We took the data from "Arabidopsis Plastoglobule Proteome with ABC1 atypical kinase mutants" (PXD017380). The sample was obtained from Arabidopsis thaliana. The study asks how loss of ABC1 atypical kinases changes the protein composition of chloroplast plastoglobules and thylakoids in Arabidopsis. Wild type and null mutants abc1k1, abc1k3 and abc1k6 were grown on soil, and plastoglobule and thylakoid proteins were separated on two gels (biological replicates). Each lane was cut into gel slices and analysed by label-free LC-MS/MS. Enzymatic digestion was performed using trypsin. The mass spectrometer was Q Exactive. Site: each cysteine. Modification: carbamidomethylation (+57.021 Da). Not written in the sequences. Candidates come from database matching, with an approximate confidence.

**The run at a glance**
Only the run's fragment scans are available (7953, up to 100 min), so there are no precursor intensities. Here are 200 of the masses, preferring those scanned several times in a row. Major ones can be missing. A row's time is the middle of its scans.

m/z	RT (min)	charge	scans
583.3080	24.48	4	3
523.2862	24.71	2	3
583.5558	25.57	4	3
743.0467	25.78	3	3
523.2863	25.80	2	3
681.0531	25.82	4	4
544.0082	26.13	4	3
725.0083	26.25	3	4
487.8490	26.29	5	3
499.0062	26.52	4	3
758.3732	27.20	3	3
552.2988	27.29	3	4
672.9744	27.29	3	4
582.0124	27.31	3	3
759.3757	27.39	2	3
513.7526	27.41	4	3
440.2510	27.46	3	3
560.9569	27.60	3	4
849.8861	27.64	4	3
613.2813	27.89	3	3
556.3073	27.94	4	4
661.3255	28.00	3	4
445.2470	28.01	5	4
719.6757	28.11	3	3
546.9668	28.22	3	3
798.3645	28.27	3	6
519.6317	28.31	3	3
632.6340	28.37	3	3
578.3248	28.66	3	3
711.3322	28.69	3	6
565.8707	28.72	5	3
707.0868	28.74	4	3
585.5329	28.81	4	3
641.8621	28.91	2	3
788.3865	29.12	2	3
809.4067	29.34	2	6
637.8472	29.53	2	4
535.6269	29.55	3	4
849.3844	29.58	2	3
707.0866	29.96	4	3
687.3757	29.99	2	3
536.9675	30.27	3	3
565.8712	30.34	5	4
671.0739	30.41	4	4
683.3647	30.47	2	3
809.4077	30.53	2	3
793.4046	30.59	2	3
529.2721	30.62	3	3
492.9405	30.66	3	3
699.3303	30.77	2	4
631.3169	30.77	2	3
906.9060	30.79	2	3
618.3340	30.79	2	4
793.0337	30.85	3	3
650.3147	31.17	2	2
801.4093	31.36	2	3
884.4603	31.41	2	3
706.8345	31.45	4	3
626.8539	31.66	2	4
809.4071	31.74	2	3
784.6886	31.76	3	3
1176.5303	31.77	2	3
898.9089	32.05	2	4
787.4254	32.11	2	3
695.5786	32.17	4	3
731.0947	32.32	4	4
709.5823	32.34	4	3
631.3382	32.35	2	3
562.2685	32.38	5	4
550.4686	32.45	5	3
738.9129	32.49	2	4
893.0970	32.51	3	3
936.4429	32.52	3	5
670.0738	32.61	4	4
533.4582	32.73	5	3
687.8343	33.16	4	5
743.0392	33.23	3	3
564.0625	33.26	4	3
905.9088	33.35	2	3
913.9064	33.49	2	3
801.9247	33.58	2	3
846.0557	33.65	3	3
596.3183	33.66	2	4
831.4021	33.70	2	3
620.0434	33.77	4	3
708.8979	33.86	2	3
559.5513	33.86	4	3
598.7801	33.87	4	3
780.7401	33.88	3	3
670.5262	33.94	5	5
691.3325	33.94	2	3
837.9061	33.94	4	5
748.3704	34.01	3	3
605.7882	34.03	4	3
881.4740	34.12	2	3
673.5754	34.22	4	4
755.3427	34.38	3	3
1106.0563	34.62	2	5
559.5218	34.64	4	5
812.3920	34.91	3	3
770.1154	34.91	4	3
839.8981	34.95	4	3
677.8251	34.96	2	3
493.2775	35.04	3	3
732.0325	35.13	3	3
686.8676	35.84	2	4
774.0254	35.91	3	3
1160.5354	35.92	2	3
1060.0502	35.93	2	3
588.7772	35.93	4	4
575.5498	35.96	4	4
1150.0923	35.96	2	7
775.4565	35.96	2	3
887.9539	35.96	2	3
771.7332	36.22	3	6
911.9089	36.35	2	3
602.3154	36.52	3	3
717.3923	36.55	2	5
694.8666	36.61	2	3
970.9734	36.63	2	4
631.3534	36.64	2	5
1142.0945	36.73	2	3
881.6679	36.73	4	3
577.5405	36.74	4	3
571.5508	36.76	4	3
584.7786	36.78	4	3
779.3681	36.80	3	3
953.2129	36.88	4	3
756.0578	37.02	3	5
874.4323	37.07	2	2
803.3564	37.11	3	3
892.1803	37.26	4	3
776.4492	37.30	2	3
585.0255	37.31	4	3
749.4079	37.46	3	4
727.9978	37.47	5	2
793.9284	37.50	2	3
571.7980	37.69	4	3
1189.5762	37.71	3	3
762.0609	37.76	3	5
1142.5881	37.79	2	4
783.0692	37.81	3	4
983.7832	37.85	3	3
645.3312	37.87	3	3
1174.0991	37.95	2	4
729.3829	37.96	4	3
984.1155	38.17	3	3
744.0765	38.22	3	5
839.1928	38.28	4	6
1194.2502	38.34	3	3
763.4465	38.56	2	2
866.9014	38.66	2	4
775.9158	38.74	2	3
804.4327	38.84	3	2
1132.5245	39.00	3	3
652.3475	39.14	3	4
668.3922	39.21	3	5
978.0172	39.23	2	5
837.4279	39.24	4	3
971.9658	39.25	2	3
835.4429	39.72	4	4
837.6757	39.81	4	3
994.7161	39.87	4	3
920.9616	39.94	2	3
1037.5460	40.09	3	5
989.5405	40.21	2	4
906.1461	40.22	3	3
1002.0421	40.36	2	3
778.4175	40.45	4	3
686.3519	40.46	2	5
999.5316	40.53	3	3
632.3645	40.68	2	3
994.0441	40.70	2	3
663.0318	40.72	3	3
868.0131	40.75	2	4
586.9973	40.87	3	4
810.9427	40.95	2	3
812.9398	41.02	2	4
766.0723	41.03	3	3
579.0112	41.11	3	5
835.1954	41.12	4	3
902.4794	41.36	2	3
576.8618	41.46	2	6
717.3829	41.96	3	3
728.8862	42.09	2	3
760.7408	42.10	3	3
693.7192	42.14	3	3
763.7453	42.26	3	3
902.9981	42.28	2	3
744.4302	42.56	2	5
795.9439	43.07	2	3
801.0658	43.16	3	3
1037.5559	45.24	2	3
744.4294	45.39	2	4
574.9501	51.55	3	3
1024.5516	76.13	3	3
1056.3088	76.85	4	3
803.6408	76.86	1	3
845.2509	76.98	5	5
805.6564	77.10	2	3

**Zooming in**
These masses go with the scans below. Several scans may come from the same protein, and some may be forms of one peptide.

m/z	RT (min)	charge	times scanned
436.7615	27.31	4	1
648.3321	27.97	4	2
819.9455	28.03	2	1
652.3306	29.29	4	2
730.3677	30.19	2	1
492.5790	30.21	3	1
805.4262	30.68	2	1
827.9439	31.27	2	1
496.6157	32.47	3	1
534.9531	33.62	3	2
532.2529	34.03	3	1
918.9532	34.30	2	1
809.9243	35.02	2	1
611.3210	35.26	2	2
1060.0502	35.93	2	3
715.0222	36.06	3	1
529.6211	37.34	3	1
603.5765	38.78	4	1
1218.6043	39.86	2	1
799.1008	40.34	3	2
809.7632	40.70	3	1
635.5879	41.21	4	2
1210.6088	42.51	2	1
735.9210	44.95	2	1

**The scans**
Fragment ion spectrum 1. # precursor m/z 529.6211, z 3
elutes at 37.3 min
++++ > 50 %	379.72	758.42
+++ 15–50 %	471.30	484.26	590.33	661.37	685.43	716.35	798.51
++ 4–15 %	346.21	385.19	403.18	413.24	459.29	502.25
Explained peaks:
* 346.21 = y3 +AQK
* 459.29 = y4 +L
* 590.33 = y5 +M
* 661.37 = y6 +A
* 758.42 = y7 +P
* 379.72 = y7++
* 502.25 = b5
* 716.35 = b7 +VD
* 403.18 = SSVE internal
* 484.26 = PAMLA internal
First choice: VSSVEVDLPAMLAQK (prob. 99%)
Source protein: Dihydrolipoyl dehydrogenase 1, mitochondrial (LPD1, Q9M5K3) (or a close relative)

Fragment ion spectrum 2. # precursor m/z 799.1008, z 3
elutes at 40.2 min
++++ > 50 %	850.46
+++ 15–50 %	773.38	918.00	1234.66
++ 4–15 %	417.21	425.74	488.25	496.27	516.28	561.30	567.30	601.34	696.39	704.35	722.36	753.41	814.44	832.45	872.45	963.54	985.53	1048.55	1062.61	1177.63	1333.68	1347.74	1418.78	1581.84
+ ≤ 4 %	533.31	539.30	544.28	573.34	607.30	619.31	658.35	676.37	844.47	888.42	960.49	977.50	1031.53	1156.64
Explained peaks:
* 696.39 = y6
* 753.41 = y7 +G
* 850.46 = y8 +P
* 425.74 = y8++
* 963.54 = y9 +I
* 1062.61 = y10 +V
* 1177.63 = y11 +D
* 1234.66 = y12 +G
* 1347.74 = y13 +I
* 1418.78 = y14 +A
* 1581.84 = y15 +Y
* 918.00 = y18++ +PGV
* 561.30 = b5
* 658.35 = b6 +P
* 814.44 = b8 +GV
* 977.50 = b9 +Y
* 1048.55 = b10 +A
* 1333.68 = b13 +IGD
* 832.45 = y16-NH3++
* 544.28 = b5-NH3
* 960.49 = b9-NH3
* 1031.53 = b10-NH3
* 533.31 = a5
* 417.21 = PGVY internal
* 488.25 = PGVYA internal
* 567.30 = PGPMLA internal
First choice: FLSNVPGVYAIGDVIPGPMLAHK (prob. 99%)
Source protein: Dihydrolipoyl dehydrogenase 1, mitochondrial (LPD1, Q9M5K3)

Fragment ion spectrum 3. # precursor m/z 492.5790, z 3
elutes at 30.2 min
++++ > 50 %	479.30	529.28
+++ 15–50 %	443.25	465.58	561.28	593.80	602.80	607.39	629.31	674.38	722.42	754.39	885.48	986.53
Explained peaks:
* 479.30 = y4
* 607.39 = y5 +K
* 722.42 = y6 +D
* 885.48 = y7 +Y
* 443.25 = y7++
* 986.53 = y8 +T
* 529.28 = y9++ +A
* 602.80 = y10++ +M(ox)
* 593.80 = y10-H2O++
First choice: EAAM(ox)ATYDKPIHI (prob. 99%)
Source protein: Dihydrolipoyl dehydrogenase 1, mitochondrial (LPD1, Q9M5K3)

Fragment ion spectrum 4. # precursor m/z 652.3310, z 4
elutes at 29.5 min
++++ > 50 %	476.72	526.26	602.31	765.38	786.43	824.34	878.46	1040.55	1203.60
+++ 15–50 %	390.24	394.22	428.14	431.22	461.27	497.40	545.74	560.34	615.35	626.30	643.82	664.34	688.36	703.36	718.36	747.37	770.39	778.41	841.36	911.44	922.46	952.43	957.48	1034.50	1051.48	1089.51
Explained peaks:
* 461.27 = y5
* 560.34 = y6 +V
* 786.43 = y8 +PE
* 1040.55 = y10 +TH(ox)
* 1203.60 = y11 +Y
* 602.31 = y11++
* 778.41 = y15++
* 431.22 = b4
* 824.34 = b7 +DYD
* 952.43 = b8 +K
* 476.72 = b8++
* 1051.48 = b9 +V
* 526.26 = b9++
* 922.46 = y9-NH3
* 643.82 = b12-H2O++
First choice: HGHVDYDKVPGVVYTH(ox)PEVASVGK (prob. 40%)
Source protein: Dihydrolipoyl dehydrogenase 1, mitochondrial (LPD1, Q9M5K3), if the peptide is right

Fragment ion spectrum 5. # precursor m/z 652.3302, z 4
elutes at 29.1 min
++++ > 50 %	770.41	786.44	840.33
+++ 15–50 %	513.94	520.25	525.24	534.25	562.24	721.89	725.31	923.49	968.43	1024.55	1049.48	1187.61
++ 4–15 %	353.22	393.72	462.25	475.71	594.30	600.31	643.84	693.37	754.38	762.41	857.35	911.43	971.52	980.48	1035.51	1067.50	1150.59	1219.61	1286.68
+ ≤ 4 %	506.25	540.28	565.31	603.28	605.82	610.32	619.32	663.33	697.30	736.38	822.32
Explained peaks:
* 786.44 = y8
* 393.72 = y8++
* 923.49 = y9 +H
* 462.25 = y9++
* 1024.55 = y10 +T
* 1187.61 = y11 +Y
* 594.30 = y11++
* 1286.68 = y12 +V
* 643.84 = y12++
* 693.37 = y13++ +V
* 721.89 = y14++ +G
* 770.41 = y15++ +P
* 513.94 = y15+++
* 562.24 = b5
* 725.31 = b6 +Y
* 840.33 = b7 +D
* 968.43 = b8 +K
* 1067.50 = b9 +V
* 534.25 = b9++
* 822.32 = b7-H2O
* 475.71 = b8-H2O++
* 1049.48 = b9-H2O
* 525.24 = b9-H2O++
* 697.30 = a6
First choice: HGH(ox)VDYDKVPGVVYTHPEVASVGK (prob. 35%); alternatively H(ox)GHVDYDKVPGVVYTHPEVASVGK (prob. 35%)
Too few site-determining ions to place the modification firmly.
Source protein: Dihydrolipoyl dehydrogenase 1, mitochondrial (LPD1, Q9M5K3), if the peptide is right

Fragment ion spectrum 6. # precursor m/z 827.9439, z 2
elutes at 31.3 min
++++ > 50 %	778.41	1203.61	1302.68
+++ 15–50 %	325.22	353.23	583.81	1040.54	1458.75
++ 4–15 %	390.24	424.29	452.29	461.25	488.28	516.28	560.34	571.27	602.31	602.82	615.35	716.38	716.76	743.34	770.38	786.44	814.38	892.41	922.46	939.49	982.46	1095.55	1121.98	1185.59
Explained peaks:
* 390.24 = y4
* 560.34 = y6 +VA
* 786.44 = y8 +PE
* 939.49 = y9 +H(ox)
* 1040.54 = y10 +T
* 1203.61 = y11 +Y
* 602.31 = y11++
* 1302.68 = y12 +V
* 1458.75 = y14 +GV
* 778.41 = y15++ +P
* 452.29 = b5
* 615.35 = b6 +Y
* 1095.55 = b10
* 922.46 = y9-NH3
* 1185.59 = y11-H2O
First choice: VPGVVYTH(ox)PEVASVGK (prob. 75%)
Source protein: Dihydrolipoyl dehydrogenase 1, mitochondrial (LPD1, Q9M5K3), if the peptide is right

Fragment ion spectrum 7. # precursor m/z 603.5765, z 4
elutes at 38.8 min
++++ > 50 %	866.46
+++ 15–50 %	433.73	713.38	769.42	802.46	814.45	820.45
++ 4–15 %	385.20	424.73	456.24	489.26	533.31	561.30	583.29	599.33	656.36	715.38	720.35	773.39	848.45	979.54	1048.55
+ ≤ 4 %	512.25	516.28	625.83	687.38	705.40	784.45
Against scan 2, the neutral mass is about 16.00 Da heavier. The peaks in common include scan 2's b5, b8 and b10. Shifted by that mass, divided by the ion's charge: scan 2's y8 to 866.46, y8++ to 433.73, y9 to 979.54.
Explained peaks:
* 385.20 = y7++
* 866.46 = y8 +P
* 433.73 = y8++
* 979.54 = y9 +I
* 625.83 = y12++ +GDV
* 561.30 = b5
* 715.38 = b7 +PG
* 814.45 = b8 +V
* 1048.55 = b10 +YA
* 802.46 = y8-CH4SO
* 533.31 = a5
* 687.38 = a7
* 512.25 = PGPM(ox)L internal
* 583.29 = PGPM(ox)LA internal
First choice: FLSNVPGVYAIGDVIPGPM(ox)LAHK (prob. 90%)
Source protein: Dihydrolipoyl dehydrogenase 1, mitochondrial (LPD1, Q9M5K3)

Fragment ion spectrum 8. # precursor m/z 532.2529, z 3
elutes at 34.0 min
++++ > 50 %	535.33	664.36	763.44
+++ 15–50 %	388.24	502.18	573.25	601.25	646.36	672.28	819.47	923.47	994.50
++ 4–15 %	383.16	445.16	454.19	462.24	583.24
Explained peaks:
* 535.33 = y5
* 664.36 = y6 +E
* 763.44 = y7 +V
* 923.47 = y8 +C
* 462.24 = y8++
* 994.50 = y9 +A
* 445.16 = b4
* 502.18 = b5 +G
* 601.25 = b6 +V
* 672.28 = b7 +A
* 646.36 = y6-H2O
* 583.24 = b6-H2O
* 573.25 = a6
First choice: AEEDGVACVEFIAGK (prob. 99%)
Source protein: Dihydrolipoyl dehydrogenase 1, mitochondrial (LPD1, Q9M5K3) (or a close relative)

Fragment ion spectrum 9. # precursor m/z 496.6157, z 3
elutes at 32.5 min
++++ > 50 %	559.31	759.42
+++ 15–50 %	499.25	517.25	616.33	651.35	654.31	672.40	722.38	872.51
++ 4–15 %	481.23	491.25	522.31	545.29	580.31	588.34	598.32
Explained peaks:
* 559.31 = y5
* 672.40 = y6 +L
* 759.42 = y7 +S
* 872.51 = y8 +L
* 545.29 = b6
* 616.33 = b7 +A
* 598.32 = b7-H2O
* 588.34 = a7
First choice: IVSSTGALSLSEVPK (prob. 90%)
Source protein: Dihydrolipoyl dehydrogenase 1, mitochondrial (LPD1, Q9M5K3)

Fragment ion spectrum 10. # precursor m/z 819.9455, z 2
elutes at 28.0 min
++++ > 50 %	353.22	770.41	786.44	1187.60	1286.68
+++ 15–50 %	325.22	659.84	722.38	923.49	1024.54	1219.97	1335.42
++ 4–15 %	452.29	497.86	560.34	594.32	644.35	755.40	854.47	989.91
Explained peaks:
* 560.34 = y6
* 786.44 = y8 +PE
* 923.49 = y9 +H
* 1024.54 = y10 +T
* 1187.60 = y11 +Y
* 594.32 = y11++
* 1286.68 = y12 +V
* 770.41 = y15++ +PGV
* 353.22 = b4
* 452.29 = b5 +V
* 659.84 = b13-H2O++
* 325.22 = a4
First choice: VPGVVYTHPEVASVGK (prob. 90%)
Source protein: Dihydrolipoyl dehydrogenase 1, mitochondrial (LPD1, Q9M5K3)

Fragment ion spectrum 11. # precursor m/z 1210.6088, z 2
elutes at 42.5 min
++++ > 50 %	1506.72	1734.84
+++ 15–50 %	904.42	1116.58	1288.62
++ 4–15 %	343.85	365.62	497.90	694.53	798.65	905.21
Explained peaks:
* 904.42 = y8
* 1116.58 = y10 +IV
* 1288.62 = y12 +GD
* 1506.72 = y14 +FA
* 1734.84 = y16 +VE
First choice: LGSEVTVVEFAGDIVPSMDGEIR (prob. 60%)
Source protein: Dihydrolipoyl dehydrogenase 1, mitochondrial (LPD1, Q9M5K3), if the peptide is right

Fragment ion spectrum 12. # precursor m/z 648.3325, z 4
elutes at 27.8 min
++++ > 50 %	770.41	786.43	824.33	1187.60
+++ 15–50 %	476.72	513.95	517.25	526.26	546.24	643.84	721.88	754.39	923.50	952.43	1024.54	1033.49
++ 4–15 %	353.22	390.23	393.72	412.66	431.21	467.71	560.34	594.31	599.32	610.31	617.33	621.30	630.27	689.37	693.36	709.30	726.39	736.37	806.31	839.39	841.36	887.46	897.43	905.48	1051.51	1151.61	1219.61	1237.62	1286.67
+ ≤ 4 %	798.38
Against scan 10, the neutral mass is about 951.42 Da heavier. Recurring here: scan 10's y6, y8, y9, y10, y11, y11++, y12 and y15++.
Explained peaks:
* 390.23 = y4
* 560.34 = y6 +VA
* 689.37 = y7 +E
* 786.43 = y8 +P
* 393.72 = y8++
* 923.50 = y9 +H
* 1024.54 = y10 +T
* 1187.60 = y11 +Y
* 594.31 = y11++
* 1286.67 = y12 +V
* 643.84 = y12++
* 693.36 = y13++ +V
* 721.88 = y14++ +G
* 770.41 = y15++ +P
* 513.95 = y15+++
* 431.21 = b4
* 546.24 = b5 +D
* 709.30 = b6 +Y
* 824.33 = b7 +D
* 412.66 = b7++
* 952.43 = b8 +K
* 476.72 = b8++
* 1051.51 = b9 +V
* 526.26 = b9++
* 905.48 = y9-H2O
* 806.31 = b7-H2O
* 467.71 = b8-H2O++
* 1033.49 = b9-H2O
* 517.25 = b9-H2O++
* 353.22 = VPGV internal
* 617.33 = PGVVYT internal
First choice: HGHVDYDKVPGVVYTHPEVASVGK (prob. 99%)
Source protein: Dihydrolipoyl dehydrogenase 1, mitochondrial (LPD1, Q9M5K3)

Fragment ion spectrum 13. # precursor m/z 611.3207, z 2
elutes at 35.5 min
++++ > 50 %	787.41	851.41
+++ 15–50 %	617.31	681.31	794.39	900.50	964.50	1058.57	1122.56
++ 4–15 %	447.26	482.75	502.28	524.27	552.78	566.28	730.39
Explained peaks:
* 566.28 = y4
* 681.31 = y5 +D
* 794.39 = y6 +L
* 851.41 = y7 +G
* 964.50 = y8 +L
* 482.75 = y8++
* 1122.56 = y10 +GT
* 502.28 = y4-CH4SO
* 617.31 = y5-CH4SO
* 730.39 = y6-CH4SO
* 787.41 = y7-CH4SO
* 900.50 = y8-CH4SO
* 524.27 = y9-H2O++
* 1058.57 = y10-CH4SO
* 552.78 = y10-H2O++
First choice: VGTLGLDMM(ox)LR (prob. 50%); alternatively VGTLGLDM(ox)MLR (prob. 50%)
Too few site-determining ions to place the modification firmly.
Source protein: Glutamate--cysteine ligase, chloroplastic (GSH1, P46309)

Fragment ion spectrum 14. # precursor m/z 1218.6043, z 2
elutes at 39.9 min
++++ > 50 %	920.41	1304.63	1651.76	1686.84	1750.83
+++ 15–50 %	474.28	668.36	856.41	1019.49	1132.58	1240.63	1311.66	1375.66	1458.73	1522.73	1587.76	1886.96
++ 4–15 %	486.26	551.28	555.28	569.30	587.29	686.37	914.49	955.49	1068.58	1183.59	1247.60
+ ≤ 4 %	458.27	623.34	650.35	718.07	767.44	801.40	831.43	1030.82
Explained peaks:
* 920.41 = y8
* 1019.49 = y9 +V
* 1247.60 = y11 +DI
* 1375.66 = y13 +AG
* 1522.73 = y14 +F
* 1651.76 = y15 +E
* 1750.83 = y16 +V
* 486.26 = b5
* 686.37 = b7 +TV
* 914.49 = b9 +VE
* 1132.58 = b11 +FA
* 1304.63 = b13 +GD
* 856.41 = y8-CH4SO
* 955.49 = y9-CH4SO
* 1068.58 = y10-CH4SO
* 1311.66 = y13-CH4SO
* 1458.73 = y14-CH4SO
* 1587.76 = y15-CH4SO
* 1686.84 = y16-CH4SO
* 569.30 = b6-H2O
* 668.36 = b7-H2O
First choice: LGSEVTVVEFAGDIVPSM(ox)DGEIR (prob. 99%)
Source protein: Dihydrolipoyl dehydrogenase 1, mitochondrial (LPD1, Q9M5K3)

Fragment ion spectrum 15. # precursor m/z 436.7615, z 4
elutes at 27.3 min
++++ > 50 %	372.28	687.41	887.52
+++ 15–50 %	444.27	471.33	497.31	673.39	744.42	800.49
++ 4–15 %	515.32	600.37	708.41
Explained peaks:
* 471.33 = y4
* 600.37 = y5 +E
* 687.41 = y6 +S
* 800.49 = y7 +L
* 887.52 = y8 +S
* 444.27 = y8++
* 515.32 = b5
* 673.39 = b7 +TG
* 744.42 = b8 +A
* 497.31 = b5-H2O
First choice: KIVSSTGALSLSEVPKK (prob. 99%)
Source protein: Dihydrolipoyl dehydrogenase 1, mitochondrial (LPD1, Q9M5K3)

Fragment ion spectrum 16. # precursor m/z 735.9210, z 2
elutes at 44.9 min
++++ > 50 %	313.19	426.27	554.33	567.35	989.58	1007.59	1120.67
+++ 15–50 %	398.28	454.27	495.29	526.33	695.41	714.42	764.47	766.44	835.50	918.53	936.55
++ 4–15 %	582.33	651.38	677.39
Explained peaks:
* 313.19 = b4
* 426.27 = b5 +L
* 554.33 = b6 +Q
* 651.38 = b7 +P
* 764.47 = b8 +I
* 835.50 = b9 +A
* 936.55 = b10 +T
* 1007.59 = b11 +A
* 1120.67 = b12 +L
* 918.53 = b10-H2O
* 989.58 = b11-H2O
* 398.28 = a5
* 526.33 = a6
* 454.27 = PIATA internal
* 567.35 = PIATAL internal
First choice: AGLALQPIATALFAN (prob. 99%)
Source protein: Glutamate--cysteine ligase, chloroplastic (GSH1, P46309)

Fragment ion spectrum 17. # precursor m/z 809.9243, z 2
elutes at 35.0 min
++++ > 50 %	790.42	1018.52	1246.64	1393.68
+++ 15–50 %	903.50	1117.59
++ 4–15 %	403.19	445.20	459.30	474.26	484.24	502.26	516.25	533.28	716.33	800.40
Explained peaks:
* 459.30 = y4
* 790.42 = y7 +P(ox)AM(ox)
* 903.50 = y8 +L
* 1018.52 = y9 +D
* 1117.59 = y10 +V
* 1246.64 = y11 +E
* 502.26 = b5
* 484.24 = b5-H2O
* 403.19 = SSVE internal
* 516.25 = P(ox)AM(ox)LA internal
First choice: VSSVEVDLP(ox)AM(ox)LAQK (prob. 40%)
Source protein: Dihydrolipoyl dehydrogenase 1, mitochondrial (LPD1, Q9M5K3) (or a close relative), if the peptide is right

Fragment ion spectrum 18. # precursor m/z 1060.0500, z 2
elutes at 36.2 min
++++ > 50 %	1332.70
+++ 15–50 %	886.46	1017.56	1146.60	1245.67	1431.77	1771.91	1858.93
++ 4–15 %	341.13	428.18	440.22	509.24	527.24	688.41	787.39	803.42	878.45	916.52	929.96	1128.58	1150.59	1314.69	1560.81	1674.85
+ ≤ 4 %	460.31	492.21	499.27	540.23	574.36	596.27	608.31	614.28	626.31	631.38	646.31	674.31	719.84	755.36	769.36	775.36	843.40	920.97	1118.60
Explained peaks:
* 460.31 = y4
* 574.36 = y5 +N
* 631.38 = y6 +G
* 688.41 = y7 +G
* 803.42 = y8 +D
* 916.52 = y9 +I
* 1017.56 = y10 +T
* 1146.60 = y11 +E
* 1245.67 = y12 +V
* 1332.70 = y13 +S
* 1431.77 = y14 +V
* 1560.81 = y15 +E
* 1674.85 = y16 +N
* 1771.91 = y17 +P
* 886.46 = y17++
* 1858.93 = y18 +S
* 787.39 = b7
* 1128.58 = y11-H2O
* 1314.69 = y13-H2O
* 920.97 = y18-H2O++
* 428.18 = SPNE internal
* 440.22 = PNEV internal
* 626.31 = PNEVSV internal
First choice: FISPNEVSVETIDGGNTIVK (prob. 99%)
Source protein: Dihydrolipoyl dehydrogenase 1, mitochondrial (LPD1, Q9M5K3)

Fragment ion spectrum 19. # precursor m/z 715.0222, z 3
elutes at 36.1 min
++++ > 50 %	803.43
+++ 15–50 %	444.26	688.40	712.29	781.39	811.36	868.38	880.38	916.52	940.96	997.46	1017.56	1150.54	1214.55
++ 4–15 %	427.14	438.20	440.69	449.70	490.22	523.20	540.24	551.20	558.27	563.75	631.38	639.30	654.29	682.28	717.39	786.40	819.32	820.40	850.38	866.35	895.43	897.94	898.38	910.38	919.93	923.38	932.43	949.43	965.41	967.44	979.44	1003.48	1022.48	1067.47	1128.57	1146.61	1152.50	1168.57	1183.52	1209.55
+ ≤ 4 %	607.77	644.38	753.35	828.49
Explained peaks:
* 631.38 = y6
* 688.40 = y7 +G
* 803.43 = y8 +D
* 916.52 = y9 +I
* 1017.56 = y10 +T
* 1146.61 = y11 +E
* 712.29 = b6
* 811.36 = b7 +V
* 898.38 = b8 +S
* 997.46 = b9 +V
* 786.40 = y8-NH3
* 880.38 = b8-H2O
* 979.44 = b9-H2O
* 1209.55 = b11-H2O
First choice: FISPNEVSVETIDGGNTIVK plus an aluminium ion in place of three protons (+23.958 Da), site not determined (prob. 40%)
Source protein: Dihydrolipoyl dehydrogenase 1, mitochondrial (LPD1, Q9M5K3), if the peptide is right

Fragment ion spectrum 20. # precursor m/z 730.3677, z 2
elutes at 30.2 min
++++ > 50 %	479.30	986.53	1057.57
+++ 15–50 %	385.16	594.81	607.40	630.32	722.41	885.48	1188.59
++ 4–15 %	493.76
Against scan 3, this peptide measures about 15.99 Da lighter. Recurring here: that scan's y4, y5, y6, y7 and y8. Shifted by that mass, divided by the ion's charge: scan 3's y10++ to 594.81.
Explained peaks:
* 479.30 = y4
* 607.40 = y5 +K
* 722.41 = y6 +D
* 885.48 = y7 +Y
* 986.53 = y8 +T
* 493.76 = y8++
* 1057.57 = y9 +A
* 1188.59 = y10 +M
* 594.81 = y10++
* 630.32 = y11++ +A
* 385.16 = b4-H2O
First choice: EAAMATYDKPIHI (prob. 99%)
Source protein: Dihydrolipoyl dehydrogenase 1, mitochondrial (LPD1, Q9M5K3)

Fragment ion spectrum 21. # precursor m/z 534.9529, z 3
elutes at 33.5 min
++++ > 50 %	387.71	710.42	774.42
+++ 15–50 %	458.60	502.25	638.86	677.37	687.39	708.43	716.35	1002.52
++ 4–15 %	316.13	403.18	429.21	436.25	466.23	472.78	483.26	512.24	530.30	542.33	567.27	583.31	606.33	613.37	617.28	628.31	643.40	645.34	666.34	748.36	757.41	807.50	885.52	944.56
Compared with scan 1, this peptide measures about 16.00 Da heavier. The peaks in common include that scan's b5 and b7. Shifted by that mass, divided by the ion's charge: scan 1's y5 to 606.33, y6 to 677.37, y7 to 774.42, y7++ to 387.71.
Explained peaks:
* 606.33 = y5
* 677.37 = y6 +A
* 774.42 = y7 +P
* 387.71 = y7++
* 1002.52 = y9 +DL
* 502.25 = b5
* 716.35 = b7 +VD
* 542.33 = y5-CH4SO
* 613.37 = y6-CH4SO
* 710.42 = y7-CH4SO
* 583.31 = b6-H2O
* 429.21 = LPAM(ox) internal
* 628.31 = PAM(ox)LAQ internal
First choice: VSSVEVDLPAM(ox)LAQK (prob. 90%)
Source protein: Dihydrolipoyl dehydrogenase 1, mitochondrial (LPD1, Q9M5K3) (or a close relative)

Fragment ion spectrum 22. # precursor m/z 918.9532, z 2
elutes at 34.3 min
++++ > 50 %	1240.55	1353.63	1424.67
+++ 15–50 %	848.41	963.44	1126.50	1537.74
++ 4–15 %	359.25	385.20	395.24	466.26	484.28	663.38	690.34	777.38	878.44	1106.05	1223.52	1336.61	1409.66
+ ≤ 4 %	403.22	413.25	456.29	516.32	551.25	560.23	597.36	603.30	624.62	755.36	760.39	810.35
Explained peaks:
* 359.25 = y3 +IAR
* 690.34 = y6 +SED
* 777.38 = y7 +S
* 848.41 = y8 +A
* 963.44 = y9 +D
* 1126.50 = y10 +Y
* 1240.55 = y11 +N
* 1353.63 = y12 +I
* 1424.67 = y13 +A
* 1537.74 = y14 +L
* 484.28 = b5
* 597.36 = b6 +I
* 1223.52 = y11-NH3
* 1336.61 = y12-NH3
First choice: EAVLAINYDASSEDIAR (prob. 99%)
Source protein: Dihydrolipoyl dehydrogenase 1, mitochondrial (LPD1, Q9M5K3) (or a close relative)

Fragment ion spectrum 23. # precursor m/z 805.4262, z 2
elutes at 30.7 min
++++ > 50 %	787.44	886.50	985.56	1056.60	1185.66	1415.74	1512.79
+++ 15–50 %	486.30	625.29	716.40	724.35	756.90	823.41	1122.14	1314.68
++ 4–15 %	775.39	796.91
Explained peaks:
* 486.30 = y4
* 716.40 = y6 +TE
* 787.44 = y7 +A
* 886.50 = y8 +V
* 985.56 = y9 +V
* 1056.60 = y10 +A
* 1185.66 = y11 +E
* 1314.68 = y12 +E
* 1415.74 = y13 +T
* 1512.79 = y14 +P
* 756.90 = y14++
* 625.29 = b6
* 724.35 = b7 +V
* 823.41 = b8 +V
* 796.91 = precursor-NH3++
First choice: PPTEEAVVATEPLTR (prob. 99%)
Source protein: Glutamate--cysteine ligase, chloroplastic (GSH1, P46309)

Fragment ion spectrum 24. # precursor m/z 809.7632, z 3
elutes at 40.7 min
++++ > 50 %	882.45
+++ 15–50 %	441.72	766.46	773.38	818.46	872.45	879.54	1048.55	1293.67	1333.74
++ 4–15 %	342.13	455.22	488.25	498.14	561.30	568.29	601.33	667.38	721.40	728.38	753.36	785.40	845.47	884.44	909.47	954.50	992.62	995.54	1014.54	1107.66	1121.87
Explained peaks:
* 728.38 = y6
* 785.40 = y7 +G
* 882.45 = y8 +P
* 441.72 = y8++
* 995.54 = y9 +I
* 561.30 = b5
* 1048.55 = b10
First choice: FLSNVPGVYAIGDVIPGPM(diox)LAHK (prob. 35%)
Source protein: Dihydrolipoyl dehydrogenase 1, mitochondrial (LPD1, Q9M5K3), if the peptide is right

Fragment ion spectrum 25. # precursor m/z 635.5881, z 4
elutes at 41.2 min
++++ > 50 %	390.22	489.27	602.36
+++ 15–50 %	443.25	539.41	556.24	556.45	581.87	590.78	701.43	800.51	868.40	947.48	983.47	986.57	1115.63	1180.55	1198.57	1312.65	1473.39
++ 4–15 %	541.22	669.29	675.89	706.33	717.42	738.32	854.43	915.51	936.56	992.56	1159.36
Explained peaks:
* 489.27 = y5
* 602.36 = y6 +L
* 701.43 = y7 +V
* 800.51 = y8 +V
* 915.51 = y9 +D
* 986.57 = y10 +A
* 443.25 = b4
* 854.43 = b9
* 983.47 = b10 +E
* 1198.57 = b12 +QS
* 1180.55 = b12-H2O
First choice: LTVEPAEGGEQSILEADVVLVSAGR (prob. 90%)
Source protein: Dihydrolipoyl dehydrogenase 1, mitochondrial (LPD1, Q9M5K3)

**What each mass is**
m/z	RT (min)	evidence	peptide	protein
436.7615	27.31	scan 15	KIVSSTGALSLSEVPKK	LPD1
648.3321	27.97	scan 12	HGHVDYDKVPGVVYTHPEVASVGK	LPD1
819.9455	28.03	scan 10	VPGVVYTHPEVASVGK	LPD1
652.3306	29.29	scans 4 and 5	HGHVDYDKVPGVVYTH(ox)PEVASVGK (only a guess)	LPD1, if the peptide is right
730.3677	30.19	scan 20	EAAMATYDKPIHI	LPD1
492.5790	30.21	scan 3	EAAM(ox)ATYDKPIHI	LPD1
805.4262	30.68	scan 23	PPTEEAVVATEPLTR	GSH1
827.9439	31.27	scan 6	VPGVVYTH(ox)PEVASVGK (uncertain)	LPD1, if the peptide is right
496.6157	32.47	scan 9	IVSSTGALSLSEVPK	LPD1
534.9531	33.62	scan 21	VSSVEVDLPAM(ox)LAQK	LPD1 (or a close relative)
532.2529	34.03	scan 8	AEEDGVACVEFIAGK	LPD1 (or a close relative)
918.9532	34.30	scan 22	EAVLAINYDASSEDIAR	LPD1 (or a close relative)
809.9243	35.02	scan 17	VSSVEVDLP(ox)AM(ox)LAQK (only a guess)	LPD1 (or a close relative), if the peptide is right
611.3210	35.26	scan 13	VGTLGLDMM(ox)LR (site uncertain)	GSH1
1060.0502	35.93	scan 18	FISPNEVSVETIDGGNTIVK	LPD1
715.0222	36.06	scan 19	FISPNEVSVETIDGGNTIVK with an aluminium ion in place of three protons (+23.958 Da); the site is not settled (only a guess)	LPD1, if the peptide is right
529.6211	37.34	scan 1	VSSVEVDLPAMLAQK	LPD1 (or a close relative)
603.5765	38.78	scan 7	FLSNVPGVYAIGDVIPGPM(ox)LAHK	LPD1
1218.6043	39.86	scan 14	LGSEVTVVEFAGDIVPSM(ox)DGEIR	LPD1
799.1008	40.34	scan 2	FLSNVPGVYAIGDVIPGPMLAHK	LPD1
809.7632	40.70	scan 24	FLSNVPGVYAIGDVIPGPM(diox)LAHK (only a guess)	LPD1, if the peptide is right
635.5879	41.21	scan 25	LTVEPAEGGEQSILEADVVLVSAGR	LPD1
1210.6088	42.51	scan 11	LGSEVTVVEFAGDIVPSMDGEIR (uncertain)	LPD1, if the peptide is right
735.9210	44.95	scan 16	AGLALQPIATALFAN	GSH1

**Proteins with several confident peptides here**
- Scans 1, 2, 3, 7, 8, 9, 10, 12, 14, 15, 18, 20, 21, 22 and 25: 12 peptides of Dihydrolipoyl dehydrogenase 1, mitochondrial (LPD1, Q9M5K3). These scans cover residues 114-128, 157-176, 200-216, 236-258, 290-314, 342-403, 465-481 and 495-507 of its 507 residues. 3 of the peptides could also come from a close relative. Scans 4, 5, 6, 11, 17, 19 and 24 may belong here too.
- Scans 13, 16 and 23: 3 peptides of Glutamate--cysteine ligase, chloroplastic (GSH1, P46309). These scans cover residues 77-91, 239-249 and 271-285 of its 522 residues.